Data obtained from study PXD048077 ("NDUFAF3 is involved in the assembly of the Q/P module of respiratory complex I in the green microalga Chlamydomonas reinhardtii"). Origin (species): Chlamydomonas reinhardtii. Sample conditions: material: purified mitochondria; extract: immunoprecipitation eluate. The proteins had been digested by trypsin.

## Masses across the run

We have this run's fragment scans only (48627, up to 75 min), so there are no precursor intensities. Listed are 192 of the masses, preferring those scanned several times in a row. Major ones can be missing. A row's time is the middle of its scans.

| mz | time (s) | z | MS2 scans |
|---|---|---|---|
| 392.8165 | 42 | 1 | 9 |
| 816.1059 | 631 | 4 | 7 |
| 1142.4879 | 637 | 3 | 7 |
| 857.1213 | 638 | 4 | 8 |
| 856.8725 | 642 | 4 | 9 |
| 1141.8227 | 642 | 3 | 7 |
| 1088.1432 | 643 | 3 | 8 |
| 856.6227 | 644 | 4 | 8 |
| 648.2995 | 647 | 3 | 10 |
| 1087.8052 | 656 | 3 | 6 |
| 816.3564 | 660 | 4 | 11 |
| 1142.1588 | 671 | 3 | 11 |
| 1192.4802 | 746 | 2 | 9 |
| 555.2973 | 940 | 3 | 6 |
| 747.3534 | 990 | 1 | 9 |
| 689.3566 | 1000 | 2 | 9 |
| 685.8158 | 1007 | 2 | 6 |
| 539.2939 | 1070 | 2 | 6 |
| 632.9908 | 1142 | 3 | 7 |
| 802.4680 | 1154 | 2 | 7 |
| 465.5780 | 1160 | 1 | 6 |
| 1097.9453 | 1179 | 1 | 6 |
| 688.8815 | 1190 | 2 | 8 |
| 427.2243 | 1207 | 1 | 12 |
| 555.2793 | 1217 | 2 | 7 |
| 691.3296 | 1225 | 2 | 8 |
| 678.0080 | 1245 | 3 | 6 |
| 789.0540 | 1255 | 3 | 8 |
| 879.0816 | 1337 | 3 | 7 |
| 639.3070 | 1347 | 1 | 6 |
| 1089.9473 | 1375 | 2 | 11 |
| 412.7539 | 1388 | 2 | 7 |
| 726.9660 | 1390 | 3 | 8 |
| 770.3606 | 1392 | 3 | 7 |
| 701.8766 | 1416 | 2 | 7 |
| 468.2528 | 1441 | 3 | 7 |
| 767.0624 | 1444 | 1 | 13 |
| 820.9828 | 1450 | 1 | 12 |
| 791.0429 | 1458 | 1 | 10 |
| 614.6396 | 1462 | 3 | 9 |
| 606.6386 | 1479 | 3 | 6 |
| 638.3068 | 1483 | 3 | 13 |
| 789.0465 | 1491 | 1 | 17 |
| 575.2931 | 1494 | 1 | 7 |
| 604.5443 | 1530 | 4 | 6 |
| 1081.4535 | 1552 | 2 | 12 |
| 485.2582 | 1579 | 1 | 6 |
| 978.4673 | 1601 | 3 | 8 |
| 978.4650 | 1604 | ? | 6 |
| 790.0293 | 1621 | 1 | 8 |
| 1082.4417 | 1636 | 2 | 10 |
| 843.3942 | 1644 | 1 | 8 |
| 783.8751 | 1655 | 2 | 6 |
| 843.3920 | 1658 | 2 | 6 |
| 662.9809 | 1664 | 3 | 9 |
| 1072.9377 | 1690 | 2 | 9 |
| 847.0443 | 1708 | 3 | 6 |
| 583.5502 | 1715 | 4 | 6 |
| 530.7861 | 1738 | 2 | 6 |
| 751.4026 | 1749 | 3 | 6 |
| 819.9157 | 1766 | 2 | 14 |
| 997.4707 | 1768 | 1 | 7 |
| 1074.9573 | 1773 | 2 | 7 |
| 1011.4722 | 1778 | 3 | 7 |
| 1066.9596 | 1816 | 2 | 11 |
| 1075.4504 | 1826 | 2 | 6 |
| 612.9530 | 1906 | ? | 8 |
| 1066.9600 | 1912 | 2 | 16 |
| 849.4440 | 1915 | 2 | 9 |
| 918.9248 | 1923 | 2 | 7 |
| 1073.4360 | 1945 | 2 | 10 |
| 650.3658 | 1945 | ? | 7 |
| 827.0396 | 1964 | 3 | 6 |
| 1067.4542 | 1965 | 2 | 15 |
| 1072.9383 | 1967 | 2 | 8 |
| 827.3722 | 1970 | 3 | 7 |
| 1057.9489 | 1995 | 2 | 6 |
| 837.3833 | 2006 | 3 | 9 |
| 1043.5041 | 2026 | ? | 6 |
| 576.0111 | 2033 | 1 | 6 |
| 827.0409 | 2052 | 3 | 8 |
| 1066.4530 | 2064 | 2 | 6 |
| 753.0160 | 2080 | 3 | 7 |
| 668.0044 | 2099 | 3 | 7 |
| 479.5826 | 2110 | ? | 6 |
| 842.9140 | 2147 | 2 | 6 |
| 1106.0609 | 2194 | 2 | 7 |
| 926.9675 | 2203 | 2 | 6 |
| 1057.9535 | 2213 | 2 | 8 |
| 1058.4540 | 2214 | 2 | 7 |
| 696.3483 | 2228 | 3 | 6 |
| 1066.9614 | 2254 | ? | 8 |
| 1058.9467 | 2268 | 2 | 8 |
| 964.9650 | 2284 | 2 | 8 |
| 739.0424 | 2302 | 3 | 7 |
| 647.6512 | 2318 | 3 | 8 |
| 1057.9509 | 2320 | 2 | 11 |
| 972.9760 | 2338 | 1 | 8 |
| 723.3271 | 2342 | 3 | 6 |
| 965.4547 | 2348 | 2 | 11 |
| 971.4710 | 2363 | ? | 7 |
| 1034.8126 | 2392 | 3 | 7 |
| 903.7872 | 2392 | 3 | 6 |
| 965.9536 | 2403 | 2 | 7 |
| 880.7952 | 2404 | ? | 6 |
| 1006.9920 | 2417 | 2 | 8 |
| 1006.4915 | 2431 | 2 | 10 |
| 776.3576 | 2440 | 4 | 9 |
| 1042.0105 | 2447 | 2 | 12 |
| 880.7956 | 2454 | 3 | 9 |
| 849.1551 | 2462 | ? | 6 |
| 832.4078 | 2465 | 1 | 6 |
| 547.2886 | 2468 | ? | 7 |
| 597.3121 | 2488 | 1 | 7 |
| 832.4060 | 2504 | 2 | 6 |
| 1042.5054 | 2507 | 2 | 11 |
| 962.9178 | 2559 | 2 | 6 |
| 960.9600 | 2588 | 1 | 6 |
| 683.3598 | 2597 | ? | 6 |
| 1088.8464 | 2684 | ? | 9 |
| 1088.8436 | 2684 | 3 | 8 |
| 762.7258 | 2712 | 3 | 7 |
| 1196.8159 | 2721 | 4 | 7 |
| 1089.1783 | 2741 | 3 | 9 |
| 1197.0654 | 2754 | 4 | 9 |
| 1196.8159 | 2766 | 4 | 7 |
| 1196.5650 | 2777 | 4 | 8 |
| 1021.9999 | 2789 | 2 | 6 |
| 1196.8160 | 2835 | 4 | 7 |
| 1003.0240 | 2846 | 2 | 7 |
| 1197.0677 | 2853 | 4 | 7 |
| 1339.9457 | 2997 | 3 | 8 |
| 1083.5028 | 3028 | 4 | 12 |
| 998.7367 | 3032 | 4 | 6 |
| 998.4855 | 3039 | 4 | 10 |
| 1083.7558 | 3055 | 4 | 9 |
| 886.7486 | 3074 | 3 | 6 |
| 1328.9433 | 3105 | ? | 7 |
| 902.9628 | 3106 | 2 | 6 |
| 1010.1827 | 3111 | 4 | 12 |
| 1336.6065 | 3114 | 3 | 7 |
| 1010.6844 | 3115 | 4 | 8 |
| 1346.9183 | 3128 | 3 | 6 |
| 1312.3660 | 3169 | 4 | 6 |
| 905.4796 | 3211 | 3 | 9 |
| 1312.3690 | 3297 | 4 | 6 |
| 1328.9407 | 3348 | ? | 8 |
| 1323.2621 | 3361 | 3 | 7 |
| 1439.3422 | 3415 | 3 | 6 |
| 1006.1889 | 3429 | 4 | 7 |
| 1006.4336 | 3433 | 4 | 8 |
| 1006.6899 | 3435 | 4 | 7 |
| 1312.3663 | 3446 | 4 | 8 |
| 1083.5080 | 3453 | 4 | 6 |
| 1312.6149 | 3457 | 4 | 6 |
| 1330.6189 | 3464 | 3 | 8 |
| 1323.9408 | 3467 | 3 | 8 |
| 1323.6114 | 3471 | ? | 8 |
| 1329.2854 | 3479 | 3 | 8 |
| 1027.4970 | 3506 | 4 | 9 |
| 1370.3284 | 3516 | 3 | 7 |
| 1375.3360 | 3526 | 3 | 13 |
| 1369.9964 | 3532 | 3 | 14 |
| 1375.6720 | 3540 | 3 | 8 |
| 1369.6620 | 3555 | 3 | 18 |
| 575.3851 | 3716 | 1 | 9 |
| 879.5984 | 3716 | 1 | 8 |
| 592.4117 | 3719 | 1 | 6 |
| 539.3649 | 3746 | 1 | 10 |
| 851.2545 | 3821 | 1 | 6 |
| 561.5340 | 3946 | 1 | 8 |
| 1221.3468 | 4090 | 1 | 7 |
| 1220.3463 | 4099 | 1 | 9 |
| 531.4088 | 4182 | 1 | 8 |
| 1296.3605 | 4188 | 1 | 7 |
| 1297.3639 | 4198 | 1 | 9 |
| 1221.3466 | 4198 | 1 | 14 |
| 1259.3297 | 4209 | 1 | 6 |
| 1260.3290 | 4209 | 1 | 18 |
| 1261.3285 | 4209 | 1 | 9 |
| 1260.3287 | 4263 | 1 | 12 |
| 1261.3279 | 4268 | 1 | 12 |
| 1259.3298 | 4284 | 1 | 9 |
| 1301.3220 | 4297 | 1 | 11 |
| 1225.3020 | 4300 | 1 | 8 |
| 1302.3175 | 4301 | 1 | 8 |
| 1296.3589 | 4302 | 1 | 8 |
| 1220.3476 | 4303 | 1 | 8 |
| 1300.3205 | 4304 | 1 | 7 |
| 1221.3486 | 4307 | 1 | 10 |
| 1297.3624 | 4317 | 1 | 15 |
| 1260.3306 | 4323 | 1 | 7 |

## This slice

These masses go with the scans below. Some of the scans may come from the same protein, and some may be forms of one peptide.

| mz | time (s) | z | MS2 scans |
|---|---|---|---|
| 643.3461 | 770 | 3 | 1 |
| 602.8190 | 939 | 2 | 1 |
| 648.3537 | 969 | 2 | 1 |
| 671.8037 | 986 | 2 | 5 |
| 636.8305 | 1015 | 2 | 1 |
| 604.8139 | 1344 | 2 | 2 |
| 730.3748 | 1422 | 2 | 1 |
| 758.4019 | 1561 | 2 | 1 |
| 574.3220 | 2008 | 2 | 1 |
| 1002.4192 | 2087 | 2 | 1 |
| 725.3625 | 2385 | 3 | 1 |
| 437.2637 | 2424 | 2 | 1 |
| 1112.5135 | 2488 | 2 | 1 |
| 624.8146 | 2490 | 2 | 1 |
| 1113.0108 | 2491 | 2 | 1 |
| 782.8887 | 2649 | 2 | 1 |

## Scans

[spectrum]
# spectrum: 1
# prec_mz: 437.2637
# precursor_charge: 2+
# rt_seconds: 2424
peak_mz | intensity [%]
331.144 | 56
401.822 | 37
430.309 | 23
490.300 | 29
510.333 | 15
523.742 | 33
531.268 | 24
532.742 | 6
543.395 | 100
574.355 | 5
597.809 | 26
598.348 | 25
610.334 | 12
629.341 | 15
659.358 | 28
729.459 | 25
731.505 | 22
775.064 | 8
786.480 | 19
Peak identities:
m/z 430.31: y4
m/z 543.40: y5
m/z 729.46: y6
m/z 786.48: y7
m/z 331.14: b3
m/z 610.33: b6-H2O
Ranked matches:
  SGWLALVK, confident, 99%

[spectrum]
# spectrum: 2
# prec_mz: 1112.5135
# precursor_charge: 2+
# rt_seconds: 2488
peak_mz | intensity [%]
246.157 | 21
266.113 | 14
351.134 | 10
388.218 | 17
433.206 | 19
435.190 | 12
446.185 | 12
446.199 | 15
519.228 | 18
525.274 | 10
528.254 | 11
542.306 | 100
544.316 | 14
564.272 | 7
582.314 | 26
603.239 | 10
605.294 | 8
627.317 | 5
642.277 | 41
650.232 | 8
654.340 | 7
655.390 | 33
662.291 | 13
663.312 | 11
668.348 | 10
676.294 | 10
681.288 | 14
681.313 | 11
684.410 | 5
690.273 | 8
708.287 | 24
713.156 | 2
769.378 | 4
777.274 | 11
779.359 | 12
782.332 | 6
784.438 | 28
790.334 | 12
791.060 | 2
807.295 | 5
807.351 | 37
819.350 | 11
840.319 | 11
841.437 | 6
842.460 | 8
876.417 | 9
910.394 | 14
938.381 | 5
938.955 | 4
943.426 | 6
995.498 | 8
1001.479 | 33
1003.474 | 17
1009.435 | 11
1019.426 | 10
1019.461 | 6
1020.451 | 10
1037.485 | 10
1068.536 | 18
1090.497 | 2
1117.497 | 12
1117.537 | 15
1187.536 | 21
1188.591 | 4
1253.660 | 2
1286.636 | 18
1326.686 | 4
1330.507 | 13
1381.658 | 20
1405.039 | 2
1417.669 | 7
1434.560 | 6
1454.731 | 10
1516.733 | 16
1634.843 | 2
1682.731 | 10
Peak identities:
m/z 246.16: y2
m/z 542.31: y6
m/z 655.39: y7
m/z 784.44: y8
m/z 841.44: y9
m/z 1001.48: y10
m/z 1187.54: y12
m/z 1286.64: y13
m/z 1417.67: y14
m/z 1516.73: y15
m/z 446.19: b5
m/z 708.29: b7
m/z 807.35: b8
m/z 938.38: b9
m/z 1682.73: b16
m/z 525.27: y6-NH3
m/z 690.27: b7-H2O
m/z 1019.46: b10-H2O
m/z 1090.50: b11-H2O
m/z 779.36: a8
m/z 910.39: a9
m/z 433.21: AFDV internal
m/z 435.19: TAFD internal
Ranked matches:
  SGETAFDVMVADC(cam)GELPAGAAR, confident, 99%

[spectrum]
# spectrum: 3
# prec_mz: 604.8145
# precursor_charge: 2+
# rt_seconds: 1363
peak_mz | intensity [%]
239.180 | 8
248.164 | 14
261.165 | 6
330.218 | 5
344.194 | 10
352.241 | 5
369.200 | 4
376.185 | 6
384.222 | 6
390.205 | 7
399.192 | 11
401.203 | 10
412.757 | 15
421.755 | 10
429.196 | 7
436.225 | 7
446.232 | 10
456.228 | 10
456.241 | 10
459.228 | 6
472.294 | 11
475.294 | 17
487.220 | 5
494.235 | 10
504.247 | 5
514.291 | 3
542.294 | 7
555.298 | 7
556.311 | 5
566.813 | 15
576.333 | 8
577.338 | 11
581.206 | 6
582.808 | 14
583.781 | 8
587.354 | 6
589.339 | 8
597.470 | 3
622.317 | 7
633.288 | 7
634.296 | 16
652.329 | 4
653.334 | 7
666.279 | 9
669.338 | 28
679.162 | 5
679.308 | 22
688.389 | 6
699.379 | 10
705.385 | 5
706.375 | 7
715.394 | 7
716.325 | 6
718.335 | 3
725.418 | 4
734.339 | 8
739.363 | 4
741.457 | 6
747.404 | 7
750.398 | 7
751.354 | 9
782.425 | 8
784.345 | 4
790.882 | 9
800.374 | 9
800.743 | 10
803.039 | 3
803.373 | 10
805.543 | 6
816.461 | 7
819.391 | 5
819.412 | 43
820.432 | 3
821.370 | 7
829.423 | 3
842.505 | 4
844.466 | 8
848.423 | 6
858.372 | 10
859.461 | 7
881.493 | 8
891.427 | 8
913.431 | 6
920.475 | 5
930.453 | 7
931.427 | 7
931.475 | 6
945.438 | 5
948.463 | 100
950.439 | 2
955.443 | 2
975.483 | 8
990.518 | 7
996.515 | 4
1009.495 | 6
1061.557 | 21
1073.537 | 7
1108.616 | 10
Peak identities:
m/z 248.16: y2
m/z 475.29: y4
m/z 576.33: y5
m/z 705.39: y6
m/z 819.41: y7
m/z 948.46: y8
m/z 1061.56: y9
m/z 390.21: b3
m/z 504.25: b4
m/z 633.29: b5
m/z 734.34: b6
m/z 344.19: y3-H2O
m/z 401.20: y7-H2O++
m/z 930.45: y8-H2O
m/z 931.43: y8-NH3
m/z 487.22: b4-NH3
m/z 716.33: b6-H2O
m/z 829.42: b7-H2O
Ranked matches:
  FLENETLNTK, confident, 99%

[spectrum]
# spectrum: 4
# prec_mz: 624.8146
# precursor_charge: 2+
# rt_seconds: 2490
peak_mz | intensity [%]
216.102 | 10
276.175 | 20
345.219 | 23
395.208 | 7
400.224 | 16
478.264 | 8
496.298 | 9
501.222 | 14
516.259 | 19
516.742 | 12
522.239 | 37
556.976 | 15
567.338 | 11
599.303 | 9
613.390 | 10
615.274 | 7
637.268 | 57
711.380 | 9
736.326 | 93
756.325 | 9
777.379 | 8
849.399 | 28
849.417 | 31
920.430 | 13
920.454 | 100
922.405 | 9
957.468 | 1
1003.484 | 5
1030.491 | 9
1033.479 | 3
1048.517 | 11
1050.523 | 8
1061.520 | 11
Peak identities:
m/z 522.24: y4
m/z 637.27: y5
m/z 736.33: y6
m/z 849.42: y7
m/z 920.45: y8
m/z 1048.52: y9
m/z 400.22: b4
m/z 1030.49: y9-H2O
m/z 516.26: y9-NH3++
Ranked matches:
  SLQALVDDMTR, confident, 99%

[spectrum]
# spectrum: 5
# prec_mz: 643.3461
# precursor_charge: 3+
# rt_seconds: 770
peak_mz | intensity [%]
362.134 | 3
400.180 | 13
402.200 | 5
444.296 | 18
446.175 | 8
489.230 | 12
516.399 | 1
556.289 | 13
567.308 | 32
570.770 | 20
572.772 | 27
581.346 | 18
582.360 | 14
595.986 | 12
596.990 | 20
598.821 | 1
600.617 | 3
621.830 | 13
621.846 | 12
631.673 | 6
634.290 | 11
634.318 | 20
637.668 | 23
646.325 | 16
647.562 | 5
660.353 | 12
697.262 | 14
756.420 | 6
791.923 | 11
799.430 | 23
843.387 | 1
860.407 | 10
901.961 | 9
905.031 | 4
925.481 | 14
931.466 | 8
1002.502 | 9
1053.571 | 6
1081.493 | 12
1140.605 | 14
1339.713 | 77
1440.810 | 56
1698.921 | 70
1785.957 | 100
Peak identities:
m/z 444.30: y4
m/z 581.35: y5
m/z 925.48: y8
m/z 1053.57: y9
m/z 1140.61: y10
m/z 799.43: y15++
m/z 1698.92: y16
m/z 1785.96: y17
m/z 595.99: y17+++
m/z 489.23: b6
m/z 400.18: b5-H2O
m/z 637.67: p-NH3+++
Ranked matches:
  AASTSAVVTSKQDTHAVVR, confident, 99%

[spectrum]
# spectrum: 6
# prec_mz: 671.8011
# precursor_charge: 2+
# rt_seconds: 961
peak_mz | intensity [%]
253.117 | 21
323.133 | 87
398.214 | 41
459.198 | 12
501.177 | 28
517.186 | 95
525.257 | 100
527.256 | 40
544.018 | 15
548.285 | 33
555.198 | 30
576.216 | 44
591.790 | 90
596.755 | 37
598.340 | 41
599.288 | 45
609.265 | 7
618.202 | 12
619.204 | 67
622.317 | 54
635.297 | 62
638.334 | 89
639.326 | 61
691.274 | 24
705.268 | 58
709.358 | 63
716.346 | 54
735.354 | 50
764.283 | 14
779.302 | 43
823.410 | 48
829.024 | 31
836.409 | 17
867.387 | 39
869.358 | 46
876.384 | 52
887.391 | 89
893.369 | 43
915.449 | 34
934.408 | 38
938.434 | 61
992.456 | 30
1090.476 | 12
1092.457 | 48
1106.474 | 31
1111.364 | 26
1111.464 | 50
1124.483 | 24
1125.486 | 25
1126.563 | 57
Peak identities: none made
Ranked matches: not identified

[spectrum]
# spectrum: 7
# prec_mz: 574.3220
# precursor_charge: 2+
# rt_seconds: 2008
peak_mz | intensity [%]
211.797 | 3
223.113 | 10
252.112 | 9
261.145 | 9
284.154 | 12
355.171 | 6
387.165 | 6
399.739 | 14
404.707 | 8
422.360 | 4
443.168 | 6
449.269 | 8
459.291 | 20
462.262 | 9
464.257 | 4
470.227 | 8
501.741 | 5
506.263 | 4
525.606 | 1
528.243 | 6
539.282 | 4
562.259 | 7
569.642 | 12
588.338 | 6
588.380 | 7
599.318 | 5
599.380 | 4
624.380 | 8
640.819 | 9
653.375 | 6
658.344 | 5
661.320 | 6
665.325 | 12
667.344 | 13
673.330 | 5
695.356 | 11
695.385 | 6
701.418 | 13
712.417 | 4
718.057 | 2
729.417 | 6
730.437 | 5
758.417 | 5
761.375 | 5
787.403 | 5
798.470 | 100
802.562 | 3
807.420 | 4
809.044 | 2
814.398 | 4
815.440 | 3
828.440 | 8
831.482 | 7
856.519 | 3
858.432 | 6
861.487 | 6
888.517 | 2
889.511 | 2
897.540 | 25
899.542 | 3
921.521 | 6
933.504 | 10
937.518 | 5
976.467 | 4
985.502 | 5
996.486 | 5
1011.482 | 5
Peak identities:
m/z 459.29: y4
m/z 588.34: y5
m/z 701.42: y6
m/z 798.47: y7
m/z 399.74: y7++
m/z 897.54: y8
m/z 449.27: y8++
m/z 539.28: PLEQA internal
Ranked matches:
  SYVPLEQALK, confident, 99%

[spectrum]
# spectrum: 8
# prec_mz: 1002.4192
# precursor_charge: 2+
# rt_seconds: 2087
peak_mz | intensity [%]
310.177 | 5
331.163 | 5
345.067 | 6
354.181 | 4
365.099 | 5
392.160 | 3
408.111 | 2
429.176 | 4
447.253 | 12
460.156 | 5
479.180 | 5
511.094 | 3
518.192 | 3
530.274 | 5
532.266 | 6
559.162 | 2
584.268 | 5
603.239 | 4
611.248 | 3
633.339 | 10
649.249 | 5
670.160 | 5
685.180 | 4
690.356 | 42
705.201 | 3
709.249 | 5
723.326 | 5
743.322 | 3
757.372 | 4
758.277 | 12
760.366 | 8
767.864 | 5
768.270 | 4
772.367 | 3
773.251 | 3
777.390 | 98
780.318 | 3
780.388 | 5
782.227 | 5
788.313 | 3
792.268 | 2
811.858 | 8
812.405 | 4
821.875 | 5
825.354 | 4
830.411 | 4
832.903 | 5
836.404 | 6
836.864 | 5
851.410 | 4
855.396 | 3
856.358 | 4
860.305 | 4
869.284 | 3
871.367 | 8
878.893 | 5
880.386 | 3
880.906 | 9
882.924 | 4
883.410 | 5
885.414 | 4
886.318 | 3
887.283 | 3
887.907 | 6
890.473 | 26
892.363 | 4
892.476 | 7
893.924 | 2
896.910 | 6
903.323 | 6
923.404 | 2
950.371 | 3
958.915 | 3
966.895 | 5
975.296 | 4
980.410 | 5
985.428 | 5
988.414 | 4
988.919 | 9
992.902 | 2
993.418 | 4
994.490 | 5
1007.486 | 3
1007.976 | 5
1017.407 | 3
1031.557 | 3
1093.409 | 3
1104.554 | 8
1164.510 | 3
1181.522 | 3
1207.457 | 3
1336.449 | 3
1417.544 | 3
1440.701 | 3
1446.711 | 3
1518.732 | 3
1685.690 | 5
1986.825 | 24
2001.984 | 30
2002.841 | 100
Peak identities: none made
Ranked matches: no reliable match

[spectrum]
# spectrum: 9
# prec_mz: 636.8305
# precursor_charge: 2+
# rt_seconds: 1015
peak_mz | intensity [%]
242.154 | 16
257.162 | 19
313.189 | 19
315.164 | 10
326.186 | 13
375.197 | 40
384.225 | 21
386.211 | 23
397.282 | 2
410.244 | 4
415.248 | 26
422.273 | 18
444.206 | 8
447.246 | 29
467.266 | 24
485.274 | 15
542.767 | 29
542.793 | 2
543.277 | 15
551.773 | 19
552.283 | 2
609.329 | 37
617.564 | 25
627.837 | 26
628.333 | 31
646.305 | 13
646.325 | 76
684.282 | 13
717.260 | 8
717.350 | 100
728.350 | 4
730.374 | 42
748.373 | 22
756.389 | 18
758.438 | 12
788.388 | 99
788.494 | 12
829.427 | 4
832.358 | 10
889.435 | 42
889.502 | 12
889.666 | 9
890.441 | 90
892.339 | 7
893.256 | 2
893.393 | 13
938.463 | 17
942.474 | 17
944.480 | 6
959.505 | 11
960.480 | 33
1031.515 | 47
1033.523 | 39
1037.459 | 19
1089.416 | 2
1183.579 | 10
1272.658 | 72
Peak identities:
m/z 375.20: y3
m/z 646.33: y6
m/z 717.35: y7
m/z 788.39: y8
m/z 889.44: y9
m/z 960.48: y10
m/z 1031.52: y11
m/z 551.77: y12++
m/z 242.15: b3
m/z 313.19: b4
m/z 384.23: b5
m/z 485.27: b6
m/z 756.39: b9
m/z 942.47: y10-H2O
m/z 542.77: y12-H2O++
m/z 467.27: b6-H2O
m/z 609.33: b8-H2O
m/z 627.84: p-H2O++
m/z 1272.66: p
m/z 628.33: p-H2O++ M+1
Ranked matches:
  VAAAATAAEAAAER, confident, 99%

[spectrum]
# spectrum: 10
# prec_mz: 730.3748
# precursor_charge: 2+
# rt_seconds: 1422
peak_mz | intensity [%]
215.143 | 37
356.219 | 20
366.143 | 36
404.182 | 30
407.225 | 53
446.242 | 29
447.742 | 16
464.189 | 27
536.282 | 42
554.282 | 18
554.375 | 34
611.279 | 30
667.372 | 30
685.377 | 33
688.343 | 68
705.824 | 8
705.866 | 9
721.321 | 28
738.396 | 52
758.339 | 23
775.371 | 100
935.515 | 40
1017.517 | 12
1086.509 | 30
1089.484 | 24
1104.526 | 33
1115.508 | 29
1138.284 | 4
Peak identities:
m/z 446.24: y4
m/z 688.34: y7
m/z 775.37: y8
m/z 1104.53: y11
m/z 356.22: b3
m/z 685.38: b6
m/z 758.34: y8-NH3
m/z 1086.51: y11-H2O
m/z 554.28: b5-H2O
m/z 667.37: b6-H2O
m/z 215.14: a2
Ranked matches:
  ELISEISGGQGQNK, probable, 90%

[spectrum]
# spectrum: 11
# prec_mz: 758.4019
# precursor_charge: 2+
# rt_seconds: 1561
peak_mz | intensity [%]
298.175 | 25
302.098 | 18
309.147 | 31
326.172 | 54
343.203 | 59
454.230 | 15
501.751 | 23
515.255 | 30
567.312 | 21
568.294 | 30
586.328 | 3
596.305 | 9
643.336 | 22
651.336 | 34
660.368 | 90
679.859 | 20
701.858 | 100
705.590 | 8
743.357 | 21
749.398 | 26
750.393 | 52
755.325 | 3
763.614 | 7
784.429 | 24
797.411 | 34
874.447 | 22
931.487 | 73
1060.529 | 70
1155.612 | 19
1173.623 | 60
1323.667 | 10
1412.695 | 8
Peak identities:
m/z 660.37: y5
m/z 874.45: y7
m/z 931.49: y8
m/z 1060.53: y9
m/z 1173.62: y10
m/z 651.34: y11++
m/z 701.86: y12++
m/z 343.20: b3
m/z 515.26: y4-NH3
m/z 643.34: y5-NH3
m/z 1155.61: y10-H2O
m/z 326.17: b3-NH3
m/z 567.31: b5-H2O
m/z 568.29: b5-NH3
m/z 1323.67: b12-H2O
m/z 749.40: p-H2O++
m/z 302.10: EGD internal
Ranked matches:
  ITQLEGDVKDLER, confident, 99%

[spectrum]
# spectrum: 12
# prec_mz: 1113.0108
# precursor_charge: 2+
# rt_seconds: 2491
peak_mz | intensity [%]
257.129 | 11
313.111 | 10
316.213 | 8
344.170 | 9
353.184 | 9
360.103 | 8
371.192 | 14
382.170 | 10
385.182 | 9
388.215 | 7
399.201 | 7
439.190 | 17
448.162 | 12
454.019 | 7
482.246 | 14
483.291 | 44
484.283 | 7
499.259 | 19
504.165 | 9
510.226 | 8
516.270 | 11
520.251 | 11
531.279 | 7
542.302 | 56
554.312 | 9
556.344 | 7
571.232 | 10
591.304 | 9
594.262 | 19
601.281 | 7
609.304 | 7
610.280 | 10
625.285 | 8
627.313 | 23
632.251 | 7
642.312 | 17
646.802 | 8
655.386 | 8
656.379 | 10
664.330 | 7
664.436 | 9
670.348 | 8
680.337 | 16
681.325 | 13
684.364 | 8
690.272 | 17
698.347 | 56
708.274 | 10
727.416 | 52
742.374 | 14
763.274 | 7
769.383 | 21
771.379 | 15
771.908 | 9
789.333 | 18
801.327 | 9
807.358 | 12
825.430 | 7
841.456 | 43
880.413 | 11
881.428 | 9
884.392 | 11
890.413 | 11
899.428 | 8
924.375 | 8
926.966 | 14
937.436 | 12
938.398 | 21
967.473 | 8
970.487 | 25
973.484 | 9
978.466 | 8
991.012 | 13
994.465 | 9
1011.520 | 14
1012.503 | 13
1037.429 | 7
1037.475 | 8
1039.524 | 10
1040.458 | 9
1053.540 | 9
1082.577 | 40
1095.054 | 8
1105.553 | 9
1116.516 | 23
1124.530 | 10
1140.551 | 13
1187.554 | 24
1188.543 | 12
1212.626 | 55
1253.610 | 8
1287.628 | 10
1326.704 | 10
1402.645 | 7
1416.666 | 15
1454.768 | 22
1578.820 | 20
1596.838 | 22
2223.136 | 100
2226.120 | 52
Peak identities:
m/z 542.30: y6
m/z 655.39: y7
m/z 841.46: y9
m/z 1116.52: y11
m/z 1187.55: y12
m/z 1040.46: y20++
m/z 708.27: b7
m/z 807.36: b8
m/z 938.40: b9
m/z 1037.48: b10
m/z 690.27: b7-H2O
m/z 789.33: b8-H2O
Ranked matches:
  SGETAFDVMVADC(cam)GELPAGAAR with an M+1 precursor, probable, 85%
  something unlisted, unlikely, 15%

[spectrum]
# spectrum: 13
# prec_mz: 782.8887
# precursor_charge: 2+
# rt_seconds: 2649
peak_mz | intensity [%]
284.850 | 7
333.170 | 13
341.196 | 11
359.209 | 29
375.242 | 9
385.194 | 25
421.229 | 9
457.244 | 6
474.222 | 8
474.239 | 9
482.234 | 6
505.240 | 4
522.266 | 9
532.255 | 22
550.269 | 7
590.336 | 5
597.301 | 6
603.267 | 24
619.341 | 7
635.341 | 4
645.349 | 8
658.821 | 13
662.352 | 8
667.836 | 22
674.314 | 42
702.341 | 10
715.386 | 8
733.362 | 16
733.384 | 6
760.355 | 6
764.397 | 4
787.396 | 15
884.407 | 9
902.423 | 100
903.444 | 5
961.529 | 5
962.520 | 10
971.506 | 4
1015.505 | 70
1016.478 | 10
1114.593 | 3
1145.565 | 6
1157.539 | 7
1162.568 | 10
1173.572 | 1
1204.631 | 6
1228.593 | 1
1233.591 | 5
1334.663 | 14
Peak identities:
m/z 359.21: y3
m/z 474.24: y4
m/z 603.27: y5
m/z 674.31: y6
m/z 787.40: y7
m/z 902.42: y8
m/z 1015.51: y9
m/z 1162.57: y10
m/z 1233.59: y11
m/z 1334.66: y12
m/z 667.84: y12++
m/z 733.36: y13++
m/z 550.27: b5
m/z 962.52: b9
m/z 341.20: y3-H2O
m/z 884.41: y8-H2O
m/z 1145.57: y10-NH3
m/z 658.82: y12-H2O++
m/z 385.19: b4-H2O
m/z 532.26: b5-H2O
m/z 645.35: b6-H2O
m/z 760.36: b7-H2O
Ranked matches:
  VMTAFLDIAEDPSR, confident, 99%

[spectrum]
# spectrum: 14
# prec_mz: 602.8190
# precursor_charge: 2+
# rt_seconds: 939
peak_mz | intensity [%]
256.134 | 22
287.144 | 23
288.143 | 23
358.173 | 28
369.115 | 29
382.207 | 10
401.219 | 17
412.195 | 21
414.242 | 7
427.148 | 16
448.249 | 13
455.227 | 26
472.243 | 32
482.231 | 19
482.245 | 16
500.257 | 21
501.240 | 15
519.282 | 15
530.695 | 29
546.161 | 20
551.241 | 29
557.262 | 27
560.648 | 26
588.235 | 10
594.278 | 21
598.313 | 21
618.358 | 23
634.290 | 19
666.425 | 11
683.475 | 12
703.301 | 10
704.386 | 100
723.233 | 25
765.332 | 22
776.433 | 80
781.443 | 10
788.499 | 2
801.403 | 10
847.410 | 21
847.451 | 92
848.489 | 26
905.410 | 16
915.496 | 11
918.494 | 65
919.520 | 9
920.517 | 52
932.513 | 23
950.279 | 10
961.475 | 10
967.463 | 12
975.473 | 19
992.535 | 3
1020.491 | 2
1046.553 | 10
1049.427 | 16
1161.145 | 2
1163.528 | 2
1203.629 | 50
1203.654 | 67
Peak identities:
m/z 448.25: y4
m/z 519.28: y5
m/z 618.36: y6
m/z 776.43: y8
m/z 847.45: y9
m/z 918.49: y10
m/z 1046.55: y12
m/z 358.17: b5
m/z 482.23: b7-H2O
m/z 414.24: ASVR internal
Ranked matches:
  SAGAAAASVASVRS, confident, 99%

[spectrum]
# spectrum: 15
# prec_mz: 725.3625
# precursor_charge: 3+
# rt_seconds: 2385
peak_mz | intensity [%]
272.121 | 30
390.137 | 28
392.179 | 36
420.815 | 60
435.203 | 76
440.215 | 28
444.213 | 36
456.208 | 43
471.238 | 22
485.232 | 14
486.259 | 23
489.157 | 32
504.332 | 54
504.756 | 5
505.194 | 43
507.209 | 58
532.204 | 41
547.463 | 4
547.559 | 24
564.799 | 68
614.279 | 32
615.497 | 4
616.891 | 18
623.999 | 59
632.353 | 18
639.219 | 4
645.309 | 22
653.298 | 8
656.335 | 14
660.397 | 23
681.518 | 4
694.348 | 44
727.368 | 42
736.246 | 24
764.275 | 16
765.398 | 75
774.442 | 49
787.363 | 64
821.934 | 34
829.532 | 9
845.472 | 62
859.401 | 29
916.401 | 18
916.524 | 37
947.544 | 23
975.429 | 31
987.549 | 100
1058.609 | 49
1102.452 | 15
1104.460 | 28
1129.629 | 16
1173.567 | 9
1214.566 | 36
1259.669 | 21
Peak identities:
m/z 632.35: y5
m/z 774.44: y7
m/z 845.47: y8
m/z 916.52: y9
m/z 987.55: y10
m/z 1129.63: y12
m/z 694.35: y14++
m/z 765.40: y16++
m/z 821.93: y17++
m/z 272.12: b3
m/z 532.20: b5
m/z 787.36: b8
m/z 916.40: b9
Ranked matches:
  AAEEMLAAEEAAAAAAAEEKVK, confident, 99%

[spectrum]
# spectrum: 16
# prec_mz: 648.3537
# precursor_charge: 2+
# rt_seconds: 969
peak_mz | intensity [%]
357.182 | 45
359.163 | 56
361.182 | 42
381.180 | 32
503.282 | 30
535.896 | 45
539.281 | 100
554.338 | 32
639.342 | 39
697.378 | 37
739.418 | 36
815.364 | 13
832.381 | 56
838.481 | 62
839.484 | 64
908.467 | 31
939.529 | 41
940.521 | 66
Peak identities:
m/z 503.28: y5
m/z 739.42: y7
m/z 838.48: y8
m/z 939.53: y9
m/z 357.18: b4
m/z 539.28: b6-H2O
m/z 639.34: p-H2O++
m/z 839.48: y8 M+1
Ranked matches:
  DAAVTVVHSATPK, probable, 90%

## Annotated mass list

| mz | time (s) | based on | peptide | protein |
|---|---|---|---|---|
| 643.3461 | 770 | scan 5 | AASTSAVVTSKQDTHAVVR | Uncharacterized protein (A0A2K3DL58) |
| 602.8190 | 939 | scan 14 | SAGAAAASVASVRS | Peptidyl-prolyl cis-trans isomerase (A8HUU9) |
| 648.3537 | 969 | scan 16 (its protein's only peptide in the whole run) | DAAVTVVHSATPK | Uncharacterized protein (A0A2K3CNR2) (rests on one peptide) |
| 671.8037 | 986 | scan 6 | unknown | - |
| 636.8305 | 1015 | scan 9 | VAAAATAAEAAAER | DNA-directed RNA polymerase (A0A2K3E081) |
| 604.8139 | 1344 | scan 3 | FLENETLNTK | CCDC39 |
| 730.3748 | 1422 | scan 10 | ELISEISGGQGQNK | CCDC39 |
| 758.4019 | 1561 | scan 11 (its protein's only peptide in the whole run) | ITQLEGDVKDLER | IDA4 (rests on one peptide) |
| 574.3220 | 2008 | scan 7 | SYVPLEQALK | DNA-directed RNA polymerase (A0A2K3E081) |
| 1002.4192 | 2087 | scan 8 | unknown | - |
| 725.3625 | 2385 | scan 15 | AAEEMLAAEEAAAAAAAEEKVK | DNA-directed RNA polymerase (A0A2K3E081) |
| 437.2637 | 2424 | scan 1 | SGWLALVK | Uncharacterized protein (A0A2K3DL58) |
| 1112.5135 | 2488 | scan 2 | SGETAFDVMVADC(cam)GELPAGAAR | Peptidyl-prolyl cis-trans isomerase (A8HUU9) |
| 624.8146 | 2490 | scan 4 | SLQALVDDMTR | CCDC39 |
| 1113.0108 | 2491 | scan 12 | SGETAFDVMVADC(cam)GELPAGAAR with an M+1 precursor | Peptidyl-prolyl cis-trans isomerase (A8HUU9) |
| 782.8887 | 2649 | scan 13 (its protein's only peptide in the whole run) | VMTAFLDIAEDPSR | Uncharacterized protein (A8ILQ0) (rests on one peptide) |

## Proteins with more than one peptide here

- Scans 1 and 5: 2 peptides of Uncharacterized protein (CHLRE_07g348850v5, A0A2K3DL58). These scans cover residues 162-169 and 235-253 of its 383 residues.
- Scans 2, 12 and 14: 2 peptides of Peptidyl-prolyl cis-trans isomerase (CHLRE_13g588100v5, A8HUU9). These scans cover residues 183-204 and 212-225 of its 280 residues.
- Scans 3, 4 and 10: 3 peptides of Coiled-coil domain-containing protein 39 (CCDC39, A8IQE0). These scans cover residues 278-287, 428-441 and 750-760 of its 894 residues.
- Scans 7, 9 and 15: 3 peptides of DNA-directed RNA polymerase (CHLRE_02g075600v5, A0A2K3E081). These scans cover residues 602-615, 809-818 and 1233-1254 of its 2129 residues.